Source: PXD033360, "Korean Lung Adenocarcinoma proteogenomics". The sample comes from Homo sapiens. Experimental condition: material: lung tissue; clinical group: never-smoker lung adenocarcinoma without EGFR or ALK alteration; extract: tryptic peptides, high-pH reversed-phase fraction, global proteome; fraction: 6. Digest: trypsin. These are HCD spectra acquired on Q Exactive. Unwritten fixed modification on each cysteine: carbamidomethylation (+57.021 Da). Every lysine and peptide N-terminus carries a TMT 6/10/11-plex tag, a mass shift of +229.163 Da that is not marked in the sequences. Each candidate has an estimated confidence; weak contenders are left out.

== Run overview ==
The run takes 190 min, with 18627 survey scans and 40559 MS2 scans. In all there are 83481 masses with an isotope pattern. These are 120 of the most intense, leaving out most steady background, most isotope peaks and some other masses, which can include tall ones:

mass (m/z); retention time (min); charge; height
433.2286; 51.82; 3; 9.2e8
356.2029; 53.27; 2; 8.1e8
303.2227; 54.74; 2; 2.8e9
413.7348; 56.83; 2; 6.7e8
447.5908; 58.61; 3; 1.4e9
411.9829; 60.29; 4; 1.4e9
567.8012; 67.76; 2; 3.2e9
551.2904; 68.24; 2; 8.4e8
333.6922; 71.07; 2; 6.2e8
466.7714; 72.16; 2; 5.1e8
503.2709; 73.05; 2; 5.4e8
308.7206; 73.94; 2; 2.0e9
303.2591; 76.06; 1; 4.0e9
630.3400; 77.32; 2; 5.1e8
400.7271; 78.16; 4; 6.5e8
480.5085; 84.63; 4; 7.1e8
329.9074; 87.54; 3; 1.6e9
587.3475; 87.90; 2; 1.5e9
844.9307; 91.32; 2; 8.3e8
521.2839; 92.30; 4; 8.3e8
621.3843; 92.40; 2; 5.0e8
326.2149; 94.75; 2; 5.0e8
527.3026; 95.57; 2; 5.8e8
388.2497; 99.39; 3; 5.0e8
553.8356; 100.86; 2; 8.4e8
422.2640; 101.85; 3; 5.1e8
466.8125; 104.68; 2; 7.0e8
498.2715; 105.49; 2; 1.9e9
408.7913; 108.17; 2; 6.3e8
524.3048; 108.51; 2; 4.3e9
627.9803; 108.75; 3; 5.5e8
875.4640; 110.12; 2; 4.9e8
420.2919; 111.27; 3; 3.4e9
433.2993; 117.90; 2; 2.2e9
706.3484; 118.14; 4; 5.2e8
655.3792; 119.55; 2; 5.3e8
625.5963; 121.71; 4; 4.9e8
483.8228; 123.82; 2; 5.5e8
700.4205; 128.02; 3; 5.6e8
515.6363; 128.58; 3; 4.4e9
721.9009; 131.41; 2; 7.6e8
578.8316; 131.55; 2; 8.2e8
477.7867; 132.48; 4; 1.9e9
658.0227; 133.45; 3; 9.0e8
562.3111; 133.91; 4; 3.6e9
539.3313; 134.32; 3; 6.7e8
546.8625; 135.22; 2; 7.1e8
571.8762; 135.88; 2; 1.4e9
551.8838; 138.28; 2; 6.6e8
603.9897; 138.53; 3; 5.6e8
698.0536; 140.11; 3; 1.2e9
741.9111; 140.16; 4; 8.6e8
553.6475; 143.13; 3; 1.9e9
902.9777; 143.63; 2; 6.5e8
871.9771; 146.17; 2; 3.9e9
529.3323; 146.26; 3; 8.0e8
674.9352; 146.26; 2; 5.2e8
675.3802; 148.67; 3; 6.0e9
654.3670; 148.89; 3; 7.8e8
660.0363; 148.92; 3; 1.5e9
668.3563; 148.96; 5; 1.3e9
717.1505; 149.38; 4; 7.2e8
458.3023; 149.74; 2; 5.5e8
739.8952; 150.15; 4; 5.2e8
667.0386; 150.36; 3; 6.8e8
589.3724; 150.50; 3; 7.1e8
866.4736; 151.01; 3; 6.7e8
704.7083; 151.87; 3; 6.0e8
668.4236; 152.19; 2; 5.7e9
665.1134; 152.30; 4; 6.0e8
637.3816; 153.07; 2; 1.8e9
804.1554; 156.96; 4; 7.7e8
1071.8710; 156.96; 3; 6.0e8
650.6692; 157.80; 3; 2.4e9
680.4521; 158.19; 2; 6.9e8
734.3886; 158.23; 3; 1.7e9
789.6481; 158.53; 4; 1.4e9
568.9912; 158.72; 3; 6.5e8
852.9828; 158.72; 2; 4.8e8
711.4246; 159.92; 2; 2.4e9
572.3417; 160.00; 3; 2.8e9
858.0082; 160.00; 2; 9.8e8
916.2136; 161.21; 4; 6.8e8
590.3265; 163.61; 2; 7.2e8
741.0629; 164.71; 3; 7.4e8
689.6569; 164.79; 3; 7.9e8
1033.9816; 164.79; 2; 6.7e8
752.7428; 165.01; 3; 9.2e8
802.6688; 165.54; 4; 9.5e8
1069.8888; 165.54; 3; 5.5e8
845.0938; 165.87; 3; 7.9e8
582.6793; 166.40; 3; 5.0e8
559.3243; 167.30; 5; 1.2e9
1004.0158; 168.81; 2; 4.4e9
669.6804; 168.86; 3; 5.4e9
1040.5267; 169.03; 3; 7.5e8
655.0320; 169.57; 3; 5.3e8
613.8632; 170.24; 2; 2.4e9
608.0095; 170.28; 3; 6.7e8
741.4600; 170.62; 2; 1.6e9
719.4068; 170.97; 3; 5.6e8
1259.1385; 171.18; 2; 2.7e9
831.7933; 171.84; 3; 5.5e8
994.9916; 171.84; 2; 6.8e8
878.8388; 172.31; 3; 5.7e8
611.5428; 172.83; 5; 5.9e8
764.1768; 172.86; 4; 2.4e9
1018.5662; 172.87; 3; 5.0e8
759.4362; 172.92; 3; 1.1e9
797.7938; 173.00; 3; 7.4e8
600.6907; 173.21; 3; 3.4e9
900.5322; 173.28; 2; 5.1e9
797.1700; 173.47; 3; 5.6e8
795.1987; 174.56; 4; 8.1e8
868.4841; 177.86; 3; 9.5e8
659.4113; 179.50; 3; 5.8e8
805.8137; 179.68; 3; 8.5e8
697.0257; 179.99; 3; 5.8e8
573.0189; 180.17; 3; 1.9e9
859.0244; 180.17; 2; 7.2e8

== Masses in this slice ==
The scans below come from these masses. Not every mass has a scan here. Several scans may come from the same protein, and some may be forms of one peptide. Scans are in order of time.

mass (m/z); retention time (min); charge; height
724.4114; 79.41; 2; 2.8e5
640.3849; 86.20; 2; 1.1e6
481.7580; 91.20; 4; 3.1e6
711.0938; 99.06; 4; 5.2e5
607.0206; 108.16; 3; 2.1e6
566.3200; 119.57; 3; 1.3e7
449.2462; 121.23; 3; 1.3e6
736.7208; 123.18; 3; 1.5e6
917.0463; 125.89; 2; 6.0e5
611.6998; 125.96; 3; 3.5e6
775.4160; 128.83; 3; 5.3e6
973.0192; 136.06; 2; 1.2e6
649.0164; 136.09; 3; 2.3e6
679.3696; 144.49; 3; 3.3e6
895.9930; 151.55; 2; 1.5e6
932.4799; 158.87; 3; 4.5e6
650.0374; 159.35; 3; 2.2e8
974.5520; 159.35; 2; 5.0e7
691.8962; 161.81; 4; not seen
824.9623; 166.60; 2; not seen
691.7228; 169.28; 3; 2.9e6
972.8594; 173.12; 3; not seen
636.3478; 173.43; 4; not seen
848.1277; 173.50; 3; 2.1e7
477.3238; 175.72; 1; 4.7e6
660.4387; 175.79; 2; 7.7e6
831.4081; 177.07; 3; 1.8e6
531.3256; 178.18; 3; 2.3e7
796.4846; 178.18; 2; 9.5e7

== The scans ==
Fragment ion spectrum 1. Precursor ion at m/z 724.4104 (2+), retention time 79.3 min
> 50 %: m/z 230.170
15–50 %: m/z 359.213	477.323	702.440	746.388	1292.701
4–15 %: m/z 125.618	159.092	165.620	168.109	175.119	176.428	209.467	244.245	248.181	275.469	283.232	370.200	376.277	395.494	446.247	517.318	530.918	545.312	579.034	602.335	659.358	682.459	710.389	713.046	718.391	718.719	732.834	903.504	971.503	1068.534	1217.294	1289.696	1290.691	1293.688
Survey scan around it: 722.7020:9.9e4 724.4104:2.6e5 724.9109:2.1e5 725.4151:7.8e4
First choice: ESVGGSPQTK - 99%
Source protein: Dematin (DMTN, Q08495)
Interpreted peaks: 230.170 is cleaved tag, 702.440 is y4, 359.213 is b1, 746.388 is b6, 477.323 is y2, 718.391 is a6, 903.504 is y7, 446.247 is b2, 517.318 is a3, 971.503 is b8, 659.358 is b5, 602.335 is b4, 545.312 is b3, 376.277 is y1

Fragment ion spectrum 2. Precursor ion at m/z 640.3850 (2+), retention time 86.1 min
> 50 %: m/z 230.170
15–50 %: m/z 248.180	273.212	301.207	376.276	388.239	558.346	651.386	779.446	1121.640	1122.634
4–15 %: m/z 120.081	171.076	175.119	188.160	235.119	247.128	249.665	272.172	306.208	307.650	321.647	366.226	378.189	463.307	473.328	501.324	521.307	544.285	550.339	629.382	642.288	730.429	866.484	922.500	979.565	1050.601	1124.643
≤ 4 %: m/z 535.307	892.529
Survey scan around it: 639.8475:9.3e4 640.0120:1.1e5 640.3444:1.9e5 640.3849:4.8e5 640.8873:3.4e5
First choice: ASIGATSSK - 99%
Source protein: Citramalyl-CoA lyase, mitochondrial (CLYBL, Q8N0X4)
Interpreted peaks: 230.170 is cleaved tag, 779.446 is y6, 388.239 is b2, 273.212 is a1, 301.207 is b1, 558.346 is b4, 376.276 is y1, 651.386 is y4, 550.339 is y3, 979.565 is y8, 629.382 is b5, 473.328 is a3, 501.324 is b3, 463.307 is y2, 730.429 is b6, 892.529 is y7

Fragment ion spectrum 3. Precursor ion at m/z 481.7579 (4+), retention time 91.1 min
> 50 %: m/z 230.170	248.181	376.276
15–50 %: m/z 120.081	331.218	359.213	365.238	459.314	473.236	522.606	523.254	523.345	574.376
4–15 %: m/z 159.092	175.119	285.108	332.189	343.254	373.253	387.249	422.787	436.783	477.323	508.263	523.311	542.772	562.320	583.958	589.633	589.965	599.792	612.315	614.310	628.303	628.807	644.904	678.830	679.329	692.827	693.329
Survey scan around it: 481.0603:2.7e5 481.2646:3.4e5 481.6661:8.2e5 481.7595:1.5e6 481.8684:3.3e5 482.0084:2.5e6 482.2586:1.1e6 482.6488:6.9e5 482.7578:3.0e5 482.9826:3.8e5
First choice: EWREDRNGEFK - 99%
Source protein: Ubiquitin-conjugating enzyme E2 G1 (UBE2G1, P62253)
Interpreted peaks: 376.276 is y1, 230.170 is cleaved tag, 523.345 is y2, 120.081 is immonium F, 359.213 is b1, 522.606 is y10³⁺, 331.218 is a1, 473.236 is b5²⁺, 612.315 is y8²⁺, 628.807 is b8-NH3²⁺ 13C, 628.303 is b8-NH3²⁺, 599.792 is b7-NH3²⁺, 693.329 is b9-NH3²⁺ 13C, 692.827 is b9-NH3²⁺, 159.092 is immonium W, 542.772 is b6-NH3²⁺

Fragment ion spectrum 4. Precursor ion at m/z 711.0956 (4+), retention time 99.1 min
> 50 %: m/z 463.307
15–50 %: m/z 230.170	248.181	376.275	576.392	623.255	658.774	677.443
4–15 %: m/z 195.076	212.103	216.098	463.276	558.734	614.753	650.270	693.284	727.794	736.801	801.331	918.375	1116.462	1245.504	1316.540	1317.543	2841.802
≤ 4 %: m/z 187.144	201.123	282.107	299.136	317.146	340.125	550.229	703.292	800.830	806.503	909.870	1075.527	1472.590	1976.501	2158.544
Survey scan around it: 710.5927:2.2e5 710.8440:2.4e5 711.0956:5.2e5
First choice: DSHSSEEDEASSQTDLSQTISK as its M+2 isotope - 90%
Source protein: Torsin-1A-interacting protein 1 (TOR1AIP1, Q5JTV8)
Interpreted peaks: 463.307 is y2, 376.275 is y1, 576.392 is y3, 658.774 is b10²⁺, 230.170 is cleaved tag, 623.255 is b9²⁺, 677.443 is y4, 216.098 is int SQ, 558.734 is b8²⁺, 693.284 is b11-H2O²⁺, 1116.462 is b8, 736.801 is b12-H2O²⁺, 801.331 is b13-H2O²⁺ 13C, 1245.504 is b9, 1317.543 is b10 13C, 1316.540 is b10, 299.136 is int SQT-H2O, 800.830 is b13-H2O²⁺, 1472.590 is b12-H2O, 201.123 is int LS, 317.146 is int SQT

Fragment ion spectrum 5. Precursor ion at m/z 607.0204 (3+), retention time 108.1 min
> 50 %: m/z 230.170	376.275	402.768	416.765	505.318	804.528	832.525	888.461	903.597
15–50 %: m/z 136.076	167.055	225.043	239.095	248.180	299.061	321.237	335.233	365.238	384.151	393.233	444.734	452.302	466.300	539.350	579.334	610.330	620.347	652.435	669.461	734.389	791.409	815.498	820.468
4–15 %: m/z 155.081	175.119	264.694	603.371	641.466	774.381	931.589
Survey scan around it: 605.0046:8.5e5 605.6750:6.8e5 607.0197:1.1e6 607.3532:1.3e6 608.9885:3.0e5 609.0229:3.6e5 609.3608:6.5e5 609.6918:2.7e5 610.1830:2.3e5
First choice: RAVLYVPGNDEK - 99%
Source protein: Citramalyl-CoA lyase, mitochondrial (CLYBL, Q8N0X4)
Interpreted peaks: 230.170 is cleaved tag, 832.525 is b5, 416.765 is b5²⁺, 376.275 is y1, 888.461 is y6, 505.318 is y2, 804.528 is a5, 903.597 is a6, 791.409 is y5, 669.461 is b4, 136.076 is immonium Y, 444.734 is y6²⁺, 335.233 is b4²⁺, 539.350 is b3-NH3, 652.435 is b4-NH3, 466.300 is b6²⁺, 620.347 is y3, 815.498 is b5-NH3, 734.389 is y4, 384.151 is int PGND, 931.589 is b6, 774.381 is y5-NH3, 641.466 is a4, 155.081 is int PG

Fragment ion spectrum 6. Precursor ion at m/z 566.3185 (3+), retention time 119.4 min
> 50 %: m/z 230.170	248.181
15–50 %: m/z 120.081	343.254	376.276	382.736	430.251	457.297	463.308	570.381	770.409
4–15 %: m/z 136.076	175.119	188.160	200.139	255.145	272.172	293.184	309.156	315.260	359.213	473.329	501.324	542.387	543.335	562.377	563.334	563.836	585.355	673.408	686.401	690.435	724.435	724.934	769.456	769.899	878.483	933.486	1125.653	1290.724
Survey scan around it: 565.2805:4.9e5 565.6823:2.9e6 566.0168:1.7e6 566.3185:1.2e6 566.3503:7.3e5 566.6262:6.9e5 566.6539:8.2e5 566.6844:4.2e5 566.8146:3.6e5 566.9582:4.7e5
First choice: EAIFQDTMRK - 98%
Source protein: Pulmonary surfactant-associated protein B (SFTPB, P07988)
Interpreted peaks: 230.170 is cleaved tag, 376.276 is y1, 382.736 is y4²⁺, 430.251 is b2, 120.081 is immonium F, 543.335 is b3, 359.213 is b1, 933.486 is b6

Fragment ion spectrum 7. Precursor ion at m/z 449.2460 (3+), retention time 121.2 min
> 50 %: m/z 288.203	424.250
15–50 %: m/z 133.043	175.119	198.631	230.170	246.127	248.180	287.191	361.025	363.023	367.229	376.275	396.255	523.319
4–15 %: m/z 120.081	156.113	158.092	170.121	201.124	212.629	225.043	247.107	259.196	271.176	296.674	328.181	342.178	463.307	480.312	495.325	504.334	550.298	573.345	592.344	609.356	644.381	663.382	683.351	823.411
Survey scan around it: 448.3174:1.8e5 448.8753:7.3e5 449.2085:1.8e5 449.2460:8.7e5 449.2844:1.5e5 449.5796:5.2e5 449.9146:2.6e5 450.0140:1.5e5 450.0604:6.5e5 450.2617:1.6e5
First choice: GHVCIFDIR - 99%
Source protein: DmX-like protein 2 (DMXL2, Q8TDJ6)
Interpreted peaks: 288.203 is y2, 424.250 is b2, 230.170 is cleaved tag, 396.255 is a2, 175.119 is y1, 287.191 is b1, 523.319 is b3, 133.043 is immonium C(cam), 342.178 is b4²⁺, 212.629 is b2²⁺, 120.081 is immonium F, 271.176 is y2-NH3, 550.298 is y4, 663.382 is y5, 495.325 is a3, 823.411 is y6, 158.092 is y1-NH3, 683.351 is b4, 259.196 is a1

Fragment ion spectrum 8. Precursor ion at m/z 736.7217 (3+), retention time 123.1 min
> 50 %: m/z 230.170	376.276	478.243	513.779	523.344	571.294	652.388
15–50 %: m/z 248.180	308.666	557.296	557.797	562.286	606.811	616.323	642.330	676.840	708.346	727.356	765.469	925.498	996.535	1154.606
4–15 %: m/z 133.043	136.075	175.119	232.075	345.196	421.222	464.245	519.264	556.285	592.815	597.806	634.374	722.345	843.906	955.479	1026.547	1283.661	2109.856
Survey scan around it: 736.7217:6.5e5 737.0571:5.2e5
First choice: DRDQPNVSAACLEFK - 99%
Source protein: Cartilage intermediate layer protein 1 (CILP, O75339)
Interpreted peaks: 523.344 is y2, 376.276 is y1, 478.243 is b6²⁺, 571.294 is b8²⁺, 230.170 is cleaved tag, 652.388 is y3, 765.469 is y4, 642.330 is b10²⁺, 616.323 is b3, 925.498 is y5, 606.811 is b9²⁺, 1154.606 is y8, 308.666 is b3²⁺, 996.535 is y6, 562.286 is b8-H2O²⁺, 727.356 is b4-NH3, 345.196 is b1, 634.374 is y3-H2O, 955.479 is b6, 421.222 is b5²⁺, 519.264 is b7-NH3²⁺, 722.345 is b11²⁺, 1283.661 is b10, 133.043 is immonium C(cam), 232.075 is int AC, 597.806 is b9-H2O²⁺

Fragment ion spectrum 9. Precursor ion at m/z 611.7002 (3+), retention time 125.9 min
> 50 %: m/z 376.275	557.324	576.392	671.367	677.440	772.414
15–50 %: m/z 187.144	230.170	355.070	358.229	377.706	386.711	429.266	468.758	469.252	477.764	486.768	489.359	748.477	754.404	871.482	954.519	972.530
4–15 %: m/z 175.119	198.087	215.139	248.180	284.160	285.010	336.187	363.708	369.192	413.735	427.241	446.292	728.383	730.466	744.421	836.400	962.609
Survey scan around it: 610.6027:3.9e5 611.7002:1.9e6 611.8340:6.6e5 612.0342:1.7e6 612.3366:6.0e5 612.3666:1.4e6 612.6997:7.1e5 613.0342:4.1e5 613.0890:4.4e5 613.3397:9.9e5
First choice: QAQNTVTLATSIK - 99%
Source protein: Citramalyl-CoA lyase, mitochondrial (CLYBL, Q8N0X4)
Interpreted peaks: 376.275 is y1, 557.324 is b3, 671.367 is b4, 677.440 is y4, 772.414 is b5, 576.392 is y3, 489.359 is y2, 230.170 is cleaved tag, 748.477 is y5, 954.519 is b7-H2O, 429.266 is b2, 754.404 is b5-H2O, 972.530 is b7, 871.482 is b6, 358.229 is b1, 187.144 is int TL-CO, 730.466 is y5-H2O, 215.139 is int TL, 744.421 is a5, 962.609 is y7

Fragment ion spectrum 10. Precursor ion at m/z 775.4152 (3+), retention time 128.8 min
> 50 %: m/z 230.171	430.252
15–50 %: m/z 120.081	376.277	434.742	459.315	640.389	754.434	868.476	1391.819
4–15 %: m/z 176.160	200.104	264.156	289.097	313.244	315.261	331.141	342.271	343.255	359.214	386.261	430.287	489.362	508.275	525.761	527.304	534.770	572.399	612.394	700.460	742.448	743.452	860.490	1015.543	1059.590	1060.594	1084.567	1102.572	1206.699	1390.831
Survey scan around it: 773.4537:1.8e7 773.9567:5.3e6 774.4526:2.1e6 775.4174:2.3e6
First choice: EAPLNNFSVAQCQLM[Oxidation]K - 90%
Source protein: RAC-alpha serine/threonine-protein kinase (AKT1, P31749)
Interpreted peaks: 230.171 is cleaved tag, 430.252 is b2, 754.434 is b5, 868.476 is b6, 640.389 is b4, 376.277 is y1, 120.081 is immonium F, 459.315 is y2-CH4SO, 572.399 is y3-CH4SO, 860.490 is y5-CH4SO, 1084.567 is b8-H2O, 359.214 is b1, 527.304 is b3, 289.097 is int QC, 1102.572 is b8, 1059.590 is y7-CH4SO, 700.460 is y4-CH4SO, 612.394 is a4, 1015.543 is b7, 200.104 is int AQ

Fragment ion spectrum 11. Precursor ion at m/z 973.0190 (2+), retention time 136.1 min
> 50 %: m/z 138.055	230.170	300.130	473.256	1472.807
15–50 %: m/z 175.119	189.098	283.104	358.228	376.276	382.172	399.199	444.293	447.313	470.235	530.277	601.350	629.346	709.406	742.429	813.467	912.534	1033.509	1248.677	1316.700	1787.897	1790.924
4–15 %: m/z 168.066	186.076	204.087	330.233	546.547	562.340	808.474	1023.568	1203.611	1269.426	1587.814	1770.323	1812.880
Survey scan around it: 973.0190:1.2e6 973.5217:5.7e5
First choice: QDGVLAVTCAQEGVIR - 99%
Source protein: Acyl-coenzyme A thioesterase 8 (ACOT8, O14734)
Interpreted peaks: 473.256 is b2, 230.170 is cleaved tag, 629.346 is b4, 813.467 is b6, 358.228 is b1, 601.350 is a4, 1316.700 is y12, 175.119 is y1, 444.293 is y4, 742.429 is b5, 912.534 is b7, 530.277 is b3, 1033.509 is y9, 1203.611 is y11, 1587.814 is y15, 330.233 is a1

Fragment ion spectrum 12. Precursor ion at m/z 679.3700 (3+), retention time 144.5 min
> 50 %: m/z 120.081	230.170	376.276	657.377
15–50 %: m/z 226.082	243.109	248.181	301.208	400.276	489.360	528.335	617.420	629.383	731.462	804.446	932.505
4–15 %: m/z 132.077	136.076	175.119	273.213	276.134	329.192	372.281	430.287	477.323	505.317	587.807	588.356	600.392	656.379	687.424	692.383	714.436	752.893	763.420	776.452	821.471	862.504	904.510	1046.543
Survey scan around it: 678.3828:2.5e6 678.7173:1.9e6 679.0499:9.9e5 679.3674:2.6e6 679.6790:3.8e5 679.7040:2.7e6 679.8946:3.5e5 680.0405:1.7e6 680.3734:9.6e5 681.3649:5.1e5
First choice: AVQEFQNQMNQLK - 99%
Source protein: Torsin-1A-interacting protein 1 (TOR1AIP1, Q5JTV8)
Interpreted peaks: 657.377 is b4, 376.276 is y1, 230.170 is cleaved tag, 120.081 is immonium F, 489.360 is y2, 528.335 is b3, 400.276 is b2, 804.446 is b5, 731.462 is y4, 301.208 is b1, 932.505 is b6, 243.109 is int QN, 629.383 is a4, 617.420 is y3, 862.504 is y5, 714.436 is y4-NH3, 776.452 is a5, 600.392 is y3-NH3, 1046.543 is b7, 276.134 is int FQ, 273.213 is a1, 372.281 is a2, 904.510 is a6

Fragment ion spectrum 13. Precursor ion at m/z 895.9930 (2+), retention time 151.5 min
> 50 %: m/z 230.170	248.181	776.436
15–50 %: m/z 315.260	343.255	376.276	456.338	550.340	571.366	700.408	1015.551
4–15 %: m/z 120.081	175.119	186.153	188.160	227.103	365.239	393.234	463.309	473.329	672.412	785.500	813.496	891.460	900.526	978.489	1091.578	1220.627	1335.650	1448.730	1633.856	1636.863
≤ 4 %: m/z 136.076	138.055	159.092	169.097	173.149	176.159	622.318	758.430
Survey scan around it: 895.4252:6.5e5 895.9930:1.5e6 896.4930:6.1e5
First choice: LLDELSDPESSK - 99%
Source protein: DmX-like protein 2 (DMXL2, Q8TDJ6)
Interpreted peaks: 230.170 is cleaved tag, 776.436 is y5, 1015.551 is b7, 571.366 is b3, 343.255 is b1, 700.408 is b4, 376.276 is y1, 315.260 is a1, 550.340 is y3, 456.338 is b2, 463.309 is y2, 813.496 is b5, 1335.650 is y10, 900.526 is b6, 227.103 is int PE, 891.460 is y6, 978.489 is y7, 785.500 is a5, 1091.578 is y8, 1220.627 is y9, 672.412 is a4, 1448.730 is y11, 758.430 is y5-H2O

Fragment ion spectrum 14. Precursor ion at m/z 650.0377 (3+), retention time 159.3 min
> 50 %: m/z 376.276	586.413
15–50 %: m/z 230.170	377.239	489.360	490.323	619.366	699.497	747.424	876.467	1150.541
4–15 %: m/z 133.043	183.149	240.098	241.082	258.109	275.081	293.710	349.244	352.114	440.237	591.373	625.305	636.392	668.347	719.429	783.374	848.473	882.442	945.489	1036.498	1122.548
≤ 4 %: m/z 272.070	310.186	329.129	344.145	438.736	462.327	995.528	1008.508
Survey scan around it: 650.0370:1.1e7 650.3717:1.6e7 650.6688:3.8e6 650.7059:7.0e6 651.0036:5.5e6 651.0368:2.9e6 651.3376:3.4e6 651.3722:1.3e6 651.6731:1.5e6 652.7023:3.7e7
First choice: FLEQECNVLPLK - 99%
Source protein: Pulmonary surfactant-associated protein B (SFTPB, P07988)
Interpreted peaks: 586.413 is y3, 376.276 is y1, 619.366 is b3, 490.323 is b2, 876.467 is b5, 747.424 is b4, 489.360 is y2, 230.170 is cleaved tag, 699.497 is y4, 1150.541 is b7, 377.239 is b1, 293.710 is y3²⁺, 275.081 is int CN, 133.043 is immonium C(cam), 1036.498 is b6, 240.098 is int EQ-H2O, 848.473 is a5, 258.109 is int EQ, 1122.548 is a7, 591.373 is a3, 349.244 is a1, 719.429 is a4, 462.327 is a2, 1008.508 is a6

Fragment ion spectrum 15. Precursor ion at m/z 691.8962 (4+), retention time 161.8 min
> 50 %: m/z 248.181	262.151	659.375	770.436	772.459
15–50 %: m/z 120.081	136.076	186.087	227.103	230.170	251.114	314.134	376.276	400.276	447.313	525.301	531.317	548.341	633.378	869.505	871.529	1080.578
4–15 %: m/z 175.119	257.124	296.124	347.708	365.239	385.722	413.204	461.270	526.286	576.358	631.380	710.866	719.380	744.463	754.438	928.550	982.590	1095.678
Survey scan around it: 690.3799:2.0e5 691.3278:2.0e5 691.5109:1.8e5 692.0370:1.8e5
First choice: GIMQLVGQAEPESVLLVHGEAK as its M+1 isotope - 99%
Source protein: Integrator complex subunit 11 (INTS11, Q5TA45)
Interpreted peaks: 659.375 is b4, 772.459 is b5, 770.436 is y5, 633.378 is y4, 230.170 is cleaved tag, 531.317 is b3, 376.276 is y1, 400.276 is b2, 869.505 is y6, 447.313 is y2, 186.087 is int GQ, 314.134 is int PES, 871.529 is b6, 548.341 is y8²⁺, 227.103 is int EP, 385.722 is y5²⁺, 754.438 is y12²⁺, 257.124 is int GQA, 631.380 is a4, 744.463 is a5, 413.204 is int PESV, 576.358 is y3, 982.590 is y7, 928.550 is b7, 526.286 is int PESVL, 296.124 is int PES-H2O, 1095.678 is y8

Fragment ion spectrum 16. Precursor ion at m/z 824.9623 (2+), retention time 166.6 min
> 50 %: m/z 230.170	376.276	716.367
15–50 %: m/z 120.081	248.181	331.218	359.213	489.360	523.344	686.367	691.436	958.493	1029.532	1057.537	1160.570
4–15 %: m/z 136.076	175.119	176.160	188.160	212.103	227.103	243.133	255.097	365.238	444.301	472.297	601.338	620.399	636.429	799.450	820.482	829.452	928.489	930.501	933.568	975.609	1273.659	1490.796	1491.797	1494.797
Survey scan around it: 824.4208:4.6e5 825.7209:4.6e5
First choice: ELEDLEAMIK - 99%
Source protein: a variant or close relative of Pre-mRNA-processing factor 40 homolog A (PRPF40A, O75400)
Interpreted peaks: 230.170 is cleaved tag, 376.276 is y1, 716.367 is b4, 359.213 is b1, 958.493 is b6, 1029.532 is b7, 489.360 is y2, 331.218 is a1, 1160.570 is b8, 691.436 is y4, 829.452 is b5, 472.297 is b2, 601.338 is b3, 933.568 is y6, 620.399 is y3, 930.501 is a6, 820.482 is y5, 243.133 is int LE, 444.301 is a2, 1273.659 is b9

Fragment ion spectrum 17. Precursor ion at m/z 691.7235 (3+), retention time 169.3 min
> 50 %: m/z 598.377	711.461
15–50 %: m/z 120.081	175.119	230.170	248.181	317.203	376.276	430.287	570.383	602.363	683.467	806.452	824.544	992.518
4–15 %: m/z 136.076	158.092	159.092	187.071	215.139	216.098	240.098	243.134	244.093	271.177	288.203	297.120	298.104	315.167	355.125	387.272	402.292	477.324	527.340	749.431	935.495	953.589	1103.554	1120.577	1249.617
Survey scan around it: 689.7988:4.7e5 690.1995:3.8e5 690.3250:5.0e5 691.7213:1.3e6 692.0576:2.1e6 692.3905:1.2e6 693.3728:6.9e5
First choice: SLPALIEQGEGFSQVLR - 99%
Source protein: Kinetochore-associated protein NSL1 homolog (NSL1, Q96IY1)
Interpreted peaks: 711.461 is b5, 598.377 is b4, 430.287 is b2, 992.518 is y9, 230.170 is cleaved tag, 806.452 is y7, 175.119 is y1, 602.363 is y5, 683.467 is a5, 317.203 is b1, 120.081 is immonium F, 824.544 is b6, 570.383 is a4, 1120.577 is y10, 935.495 is y8, 1249.617 is y11, 402.292 is a2, 749.431 is y6, 527.340 is b3, 953.589 is b7, 288.203 is y2, 1103.554 is y10-NH3, 216.098 is int SQ, 187.071 is int GE, 215.139 is int IE-CO, 243.134 is int IE, 244.093 is int GEG, 387.272 is y3, 315.167 is int SQV, 158.092 is y1-NH3, 271.177 is y2-NH3

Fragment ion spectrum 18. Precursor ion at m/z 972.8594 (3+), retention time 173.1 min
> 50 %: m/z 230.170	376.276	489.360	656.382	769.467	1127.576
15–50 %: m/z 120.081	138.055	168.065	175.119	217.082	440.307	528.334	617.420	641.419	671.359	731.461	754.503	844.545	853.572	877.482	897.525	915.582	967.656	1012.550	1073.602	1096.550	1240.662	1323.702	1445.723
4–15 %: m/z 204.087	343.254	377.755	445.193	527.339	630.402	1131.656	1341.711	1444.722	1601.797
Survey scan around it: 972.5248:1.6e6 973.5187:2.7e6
First choice: VAQLIVIASDETPCNPVPESYLIR as its M+3 isotope - 90%
Source protein: Cartilage intermediate layer protein 1 (CILP, O75339)
Interpreted peaks: 230.170 is cleaved tag, 853.572 is b6, 641.419 is b4, 754.503 is b5, 877.482 is y7, 528.334 is b3, 1073.602 is y9, 175.119 is y1, 1445.723 is y12 13C, 1444.722 is y12

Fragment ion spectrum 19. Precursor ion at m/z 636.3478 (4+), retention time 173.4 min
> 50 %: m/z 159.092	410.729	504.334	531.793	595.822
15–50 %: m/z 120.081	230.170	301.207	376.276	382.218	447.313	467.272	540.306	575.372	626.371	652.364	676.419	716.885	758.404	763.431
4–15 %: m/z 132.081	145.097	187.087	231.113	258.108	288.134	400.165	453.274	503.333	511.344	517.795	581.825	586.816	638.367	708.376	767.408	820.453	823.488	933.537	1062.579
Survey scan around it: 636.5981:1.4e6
First choice: APIDHGLEQLETWFTAGAK - 99%
Source protein: Signal transducer and activator of transcription 2 (STAT2, P52630)
Interpreted peaks: 595.822 is b9²⁺, 504.334 is y3, 159.092 is immonium W, 531.793 is b8²⁺, 410.729 is b6²⁺, 376.276 is y1, 120.081 is immonium F, 626.371 is b4, 575.372 is y4, 758.404 is b12-H2O²⁺, 716.885 is b11²⁺, 652.364 is b10²⁺, 676.419 is y5, 447.313 is y2, 230.170 is cleaved tag, 467.272 is b7²⁺, 382.218 is b5²⁺, 763.431 is b5, 301.207 is b1, 767.408 is b12²⁺, 586.816 is b9-H2O²⁺, 820.453 is b6, 1062.579 is b8, 933.537 is b7, 511.344 is b3, 823.488 is y6, 288.134 is int TW, 258.108 is int EQ, 708.376 is b11-NH3²⁺

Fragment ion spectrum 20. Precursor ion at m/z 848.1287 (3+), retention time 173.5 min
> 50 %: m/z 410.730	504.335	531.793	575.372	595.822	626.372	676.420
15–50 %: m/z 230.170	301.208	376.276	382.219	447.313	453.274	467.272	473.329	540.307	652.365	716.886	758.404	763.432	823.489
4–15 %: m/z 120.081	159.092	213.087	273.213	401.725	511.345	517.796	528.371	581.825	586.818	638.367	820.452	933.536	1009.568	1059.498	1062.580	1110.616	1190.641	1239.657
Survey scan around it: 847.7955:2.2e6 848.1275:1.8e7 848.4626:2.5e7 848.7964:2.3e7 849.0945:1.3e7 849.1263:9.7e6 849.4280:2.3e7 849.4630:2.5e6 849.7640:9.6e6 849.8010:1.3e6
Same neutral mass as scan 19, at another charge and at about the same time. Recurring here: scan 19's b10²⁺, b11²⁺, y1, y2, y3, y4, y5 and y6.
First choice: APIDHGLEQLETWFTAGAK - 99%
Source protein: Signal transducer and activator of transcription 2 (STAT2, P52630)
Interpreted peaks: 410.730 is b6²⁺, 595.822 is b9²⁺, 626.372 is b4, 531.793 is b8²⁺, 504.335 is y3, 676.420 is y5, 575.372 is y4, 823.489 is y6, 230.170 is cleaved tag, 376.276 is y1, 382.219 is b5²⁺, 467.272 is b7²⁺, 301.208 is b1, 758.404 is b12-H2O²⁺, 763.432 is b5, 447.313 is y2, 716.886 is b11²⁺, 652.365 is b10²⁺, 1009.568 is y7, 159.092 is immonium W, 820.452 is b6, 1062.580 is b8, 933.536 is b7, 1110.616 is y8, 511.345 is b3, 401.725 is b6-H2O²⁺, 273.213 is a1, 586.818 is b9-H2O²⁺, 1239.657 is y9, 120.081 is immonium F, 1190.641 is b9

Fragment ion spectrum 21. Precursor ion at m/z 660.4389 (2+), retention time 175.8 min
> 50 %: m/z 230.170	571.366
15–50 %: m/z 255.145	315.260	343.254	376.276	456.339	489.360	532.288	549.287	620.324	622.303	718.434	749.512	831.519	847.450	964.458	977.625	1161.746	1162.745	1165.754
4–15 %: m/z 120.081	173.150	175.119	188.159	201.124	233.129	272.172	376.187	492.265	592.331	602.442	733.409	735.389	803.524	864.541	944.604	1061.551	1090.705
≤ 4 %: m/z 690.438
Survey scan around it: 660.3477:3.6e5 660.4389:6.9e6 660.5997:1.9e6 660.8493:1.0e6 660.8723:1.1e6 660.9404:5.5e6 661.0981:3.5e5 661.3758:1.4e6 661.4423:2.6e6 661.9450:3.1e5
First choice: LLDFILK - 90%; or LLDFLIK - 5%
These differ only by I and L, which have the same mass.
Source protein: Nuclear pore complex protein Nup205 (NUP205, Q92621) (or a close relative)
Interpreted peaks under the best match: 230.170 is cleaved tag, 571.366 is b3, 343.254 is b1, 376.276 is y1, 718.434 is b4, 489.360 is y2, 315.260 is a1, 749.512 is y4, 831.519 is b5, 456.339 is b2, 977.625 is y6, 864.541 is y5, 120.081 is immonium F, 944.604 is b6, 602.442 is y3, 803.524 is a5, 376.187 is int LDF, 690.438 is a4

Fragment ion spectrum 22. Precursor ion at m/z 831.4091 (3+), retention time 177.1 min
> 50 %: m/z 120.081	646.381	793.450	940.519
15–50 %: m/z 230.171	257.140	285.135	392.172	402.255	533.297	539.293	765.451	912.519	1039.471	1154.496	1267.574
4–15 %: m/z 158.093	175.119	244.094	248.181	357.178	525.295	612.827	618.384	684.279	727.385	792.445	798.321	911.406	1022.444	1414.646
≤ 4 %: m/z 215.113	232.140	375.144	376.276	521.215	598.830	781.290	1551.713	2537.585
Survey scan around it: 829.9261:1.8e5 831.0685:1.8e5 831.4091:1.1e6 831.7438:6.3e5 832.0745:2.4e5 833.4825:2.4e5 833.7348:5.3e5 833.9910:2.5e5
First choice: ATMLFFHFLDQLNYECGR as its M+1 isotope - 99%
Source protein: Signal transducer and activator of transcription 2 (STAT2, P52630)
Interpreted peaks: 793.450 is b5, 646.381 is b4, 120.081 is immonium F, 940.519 is b6, 533.297 is b3, 1267.574 is y10, 230.171 is cleaved tag, 539.293 is b7²⁺, 285.135 is int FH, 402.255 is b2, 765.451 is a5, 1039.471 is y8, 257.140 is int FH-CO, 1154.496 is y9, 392.172 is y3, 912.519 is a6, 1022.444 is y8-NH3, 1414.646 is y11, 911.406 is y7, 798.321 is y6, 618.384 is a4, 684.279 is y5, 158.093 is y1-NH3, 357.178 is int LDQ, 175.119 is y1, 244.094 is int DQ, 612.827 is b8²⁺, 375.144 is y3-NH3, 232.140 is y2, 521.215 is y4, 781.290 is y6-NH3, 1551.713 is y12, 215.113 is y2-NH3

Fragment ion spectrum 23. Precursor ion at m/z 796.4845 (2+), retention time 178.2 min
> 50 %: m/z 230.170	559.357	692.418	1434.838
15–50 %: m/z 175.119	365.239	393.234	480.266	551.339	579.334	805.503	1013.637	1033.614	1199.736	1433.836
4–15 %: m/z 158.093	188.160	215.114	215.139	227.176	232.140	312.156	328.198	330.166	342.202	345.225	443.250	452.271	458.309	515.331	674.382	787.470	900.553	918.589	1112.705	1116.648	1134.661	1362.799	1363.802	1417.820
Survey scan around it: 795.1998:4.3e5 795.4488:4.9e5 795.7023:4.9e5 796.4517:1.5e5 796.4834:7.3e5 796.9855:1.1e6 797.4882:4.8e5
First choice: YSVILLDTLLGR - 99%
Source protein: Pulmonary surfactant-associated protein B (SFTPB, P07988)
Interpreted peaks: 559.357 is y5, 230.170 is cleaved tag, 692.418 is b4, 579.334 is b3, 480.266 is b2, 805.503 is b5, 393.234 is b1, 175.119 is y1, 1033.614 is b7, 365.239 is a1, 1199.736 is y11, 551.339 is a3, 1013.637 is y9, 900.553 is y8, 328.198 is y3-NH3, 232.140 is y2, 918.589 is b6, 787.470 is y7, 215.114 is y2-NH3, 674.382 is y6, 452.271 is a2, 158.093 is y1-NH3, 215.139 is int TL, 312.156 is int LDT-H2O, 1116.648 is b8-H2O, 443.250 is int LLDT, 1112.705 is y10, 345.225 is y3, 1134.661 is b8, 458.309 is y4, 342.202 is int LLD, 227.176 is int IL, 330.166 is int LDT

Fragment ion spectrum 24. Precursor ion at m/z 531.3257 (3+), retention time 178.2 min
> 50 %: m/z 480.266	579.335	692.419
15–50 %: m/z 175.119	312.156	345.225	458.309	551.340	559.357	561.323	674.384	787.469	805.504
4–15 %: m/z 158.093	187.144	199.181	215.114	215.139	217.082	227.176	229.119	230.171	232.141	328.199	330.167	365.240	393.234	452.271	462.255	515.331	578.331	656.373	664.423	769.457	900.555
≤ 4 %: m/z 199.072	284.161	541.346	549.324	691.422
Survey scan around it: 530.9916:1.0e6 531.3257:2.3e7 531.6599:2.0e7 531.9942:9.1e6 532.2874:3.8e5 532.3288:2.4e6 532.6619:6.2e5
The same neutral mass as scan 23, at another charge and at about the same time. Shared peaks include that scan's y1, y2, y3, y4, y5, y6, y7 and y8.
First choice: YSVILLDTLLGR - 99%
Source protein: Pulmonary surfactant-associated protein B (SFTPB, P07988)
Interpreted peaks: 579.335 is b3, 692.419 is b4, 480.266 is b2, 559.357 is y5, 674.384 is y6, 551.340 is a3, 805.504 is b5, 345.225 is y3, 787.469 is y7, 175.119 is y1, 561.323 is b3-H2O, 312.156 is int LDT-H2O, 458.309 is y4, 393.234 is b1, 232.141 is y2, 199.181 is int IL-CO, 230.171 is cleaved tag, 330.167 is int LDT, 328.199 is y3-NH3, 452.271 is a2, 462.255 is b2-H2O, 656.373 is y6-H2O, 900.555 is y8, 215.114 is y2-NH3, 158.093 is y1-NH3, 769.457 is y7-H2O, 664.423 is a4, 187.144 is int TL-CO, 215.139 is int TL, 227.176 is int IL, 217.082 is int DT, 365.240 is a1, 229.119 is int LD, 541.346 is y5-H2O, 199.072 is int DT-H2O

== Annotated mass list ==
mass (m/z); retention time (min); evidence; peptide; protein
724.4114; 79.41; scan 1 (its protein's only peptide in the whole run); ESVGGSPQTK; DMTN (rests on one peptide)
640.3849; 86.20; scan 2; ASIGATSSK; CLYBL
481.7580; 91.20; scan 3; EWREDRNGEFK; UBE2G1
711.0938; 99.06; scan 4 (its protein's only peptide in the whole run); DSHSSEEDEASSQTDLSQTISK as its M+2 isotope; TOR1AIP1 (rests on one peptide)
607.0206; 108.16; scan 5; RAVLYVPGNDEK; CLYBL
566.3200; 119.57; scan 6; EAIFQDTMRK; SFTPB
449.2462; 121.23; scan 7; GHVCIFDIR; DMXL2
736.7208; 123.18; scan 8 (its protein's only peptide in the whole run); DRDQPNVSAACLEFK; CILP (rests on one peptide)
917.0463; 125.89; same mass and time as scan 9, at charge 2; QAQNTVTLATSIK; CLYBL
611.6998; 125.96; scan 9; QAQNTVTLATSIK; CLYBL
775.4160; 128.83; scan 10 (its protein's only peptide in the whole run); EAPLNNFSVAQCQLM[Oxidation]K; AKT1 (rests on one peptide)
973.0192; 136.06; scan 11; QDGVLAVTCAQEGVIR; ACOT8
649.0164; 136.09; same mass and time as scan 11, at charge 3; QDGVLAVTCAQEGVIR; ACOT8
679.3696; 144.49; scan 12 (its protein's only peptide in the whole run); AVQEFQNQMNQLK; TOR1AIP1 (rests on one peptide)
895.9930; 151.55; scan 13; LLDELSDPESSK; DMXL2
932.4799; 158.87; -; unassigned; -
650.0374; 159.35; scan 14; FLEQECNVLPLK; SFTPB
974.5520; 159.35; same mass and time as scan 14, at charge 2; FLEQECNVLPLK; SFTPB
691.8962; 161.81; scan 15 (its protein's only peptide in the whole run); GIMQLVGQAEPESVLLVHGEAK as its M+1 isotope; INTS11 (rests on one peptide)
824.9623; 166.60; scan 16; ELEDLEAMIK; a variant or close relative of PRPF40A
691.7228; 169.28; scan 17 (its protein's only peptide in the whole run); SLPALIEQGEGFSQVLR; NSL1 (rests on one peptide)
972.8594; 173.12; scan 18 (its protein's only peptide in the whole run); VAQLIVIASDETPCNPVPESYLIR as its M+3 isotope; CILP (rests on one peptide)
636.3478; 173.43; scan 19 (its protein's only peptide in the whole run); APIDHGLEQLETWFTAGAK; STAT2 (rests on one peptide)
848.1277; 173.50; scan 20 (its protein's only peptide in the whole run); APIDHGLEQLETWFTAGAK; STAT2 (rests on one peptide)
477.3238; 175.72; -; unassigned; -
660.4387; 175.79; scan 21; LLDFILK; NUP205 (or a close relative)
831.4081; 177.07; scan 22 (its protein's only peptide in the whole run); ATMLFFHFLDQLNYECGR as its M+1 isotope; STAT2 (rests on one peptide)
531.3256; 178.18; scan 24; YSVILLDTLLGR; SFTPB
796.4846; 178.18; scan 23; YSVILLDTLLGR; SFTPB

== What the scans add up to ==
- Scans 2, 5 and 9: 3 peptides of Citramalyl-CoA lyase, mitochondrial (CLYBL, Q8N0X4). These scans cover residues 46-57, 209-217 and 326-338 of its 340 residues.
- Scans 4 and 12: 2 peptides of Torsin-1A-interacting protein 1 (TOR1AIP1, Q5JTV8). These scans cover residues 153-174 and 364-376 of its 583 residues.
- Scans 6, 14, 23 and 24: 3 peptides of Pulmonary surfactant-associated protein B (SFTPB, P07988). These scans cover residues 85-106 and 253-264 of its 381 residues.
- Scans 7 and 13: 2 peptides of DmX-like protein 2 (DMXL2, Q8TDJ6). These scans cover residues 802-813 and 2922-2930 of its 3036 residues.
- Scans 8 and 18: 2 peptides of Cartilage intermediate layer protein 1 (CILP, O75339). These scans cover residues 389-412 and 995-1009 of its 1184 residues.
- Scans 19, 20 and 22: 2 peptides of Signal transducer and activator of transcription 2 (STAT2, P52630). These scans cover residues 56-73 and 249-267 of its 851 residues.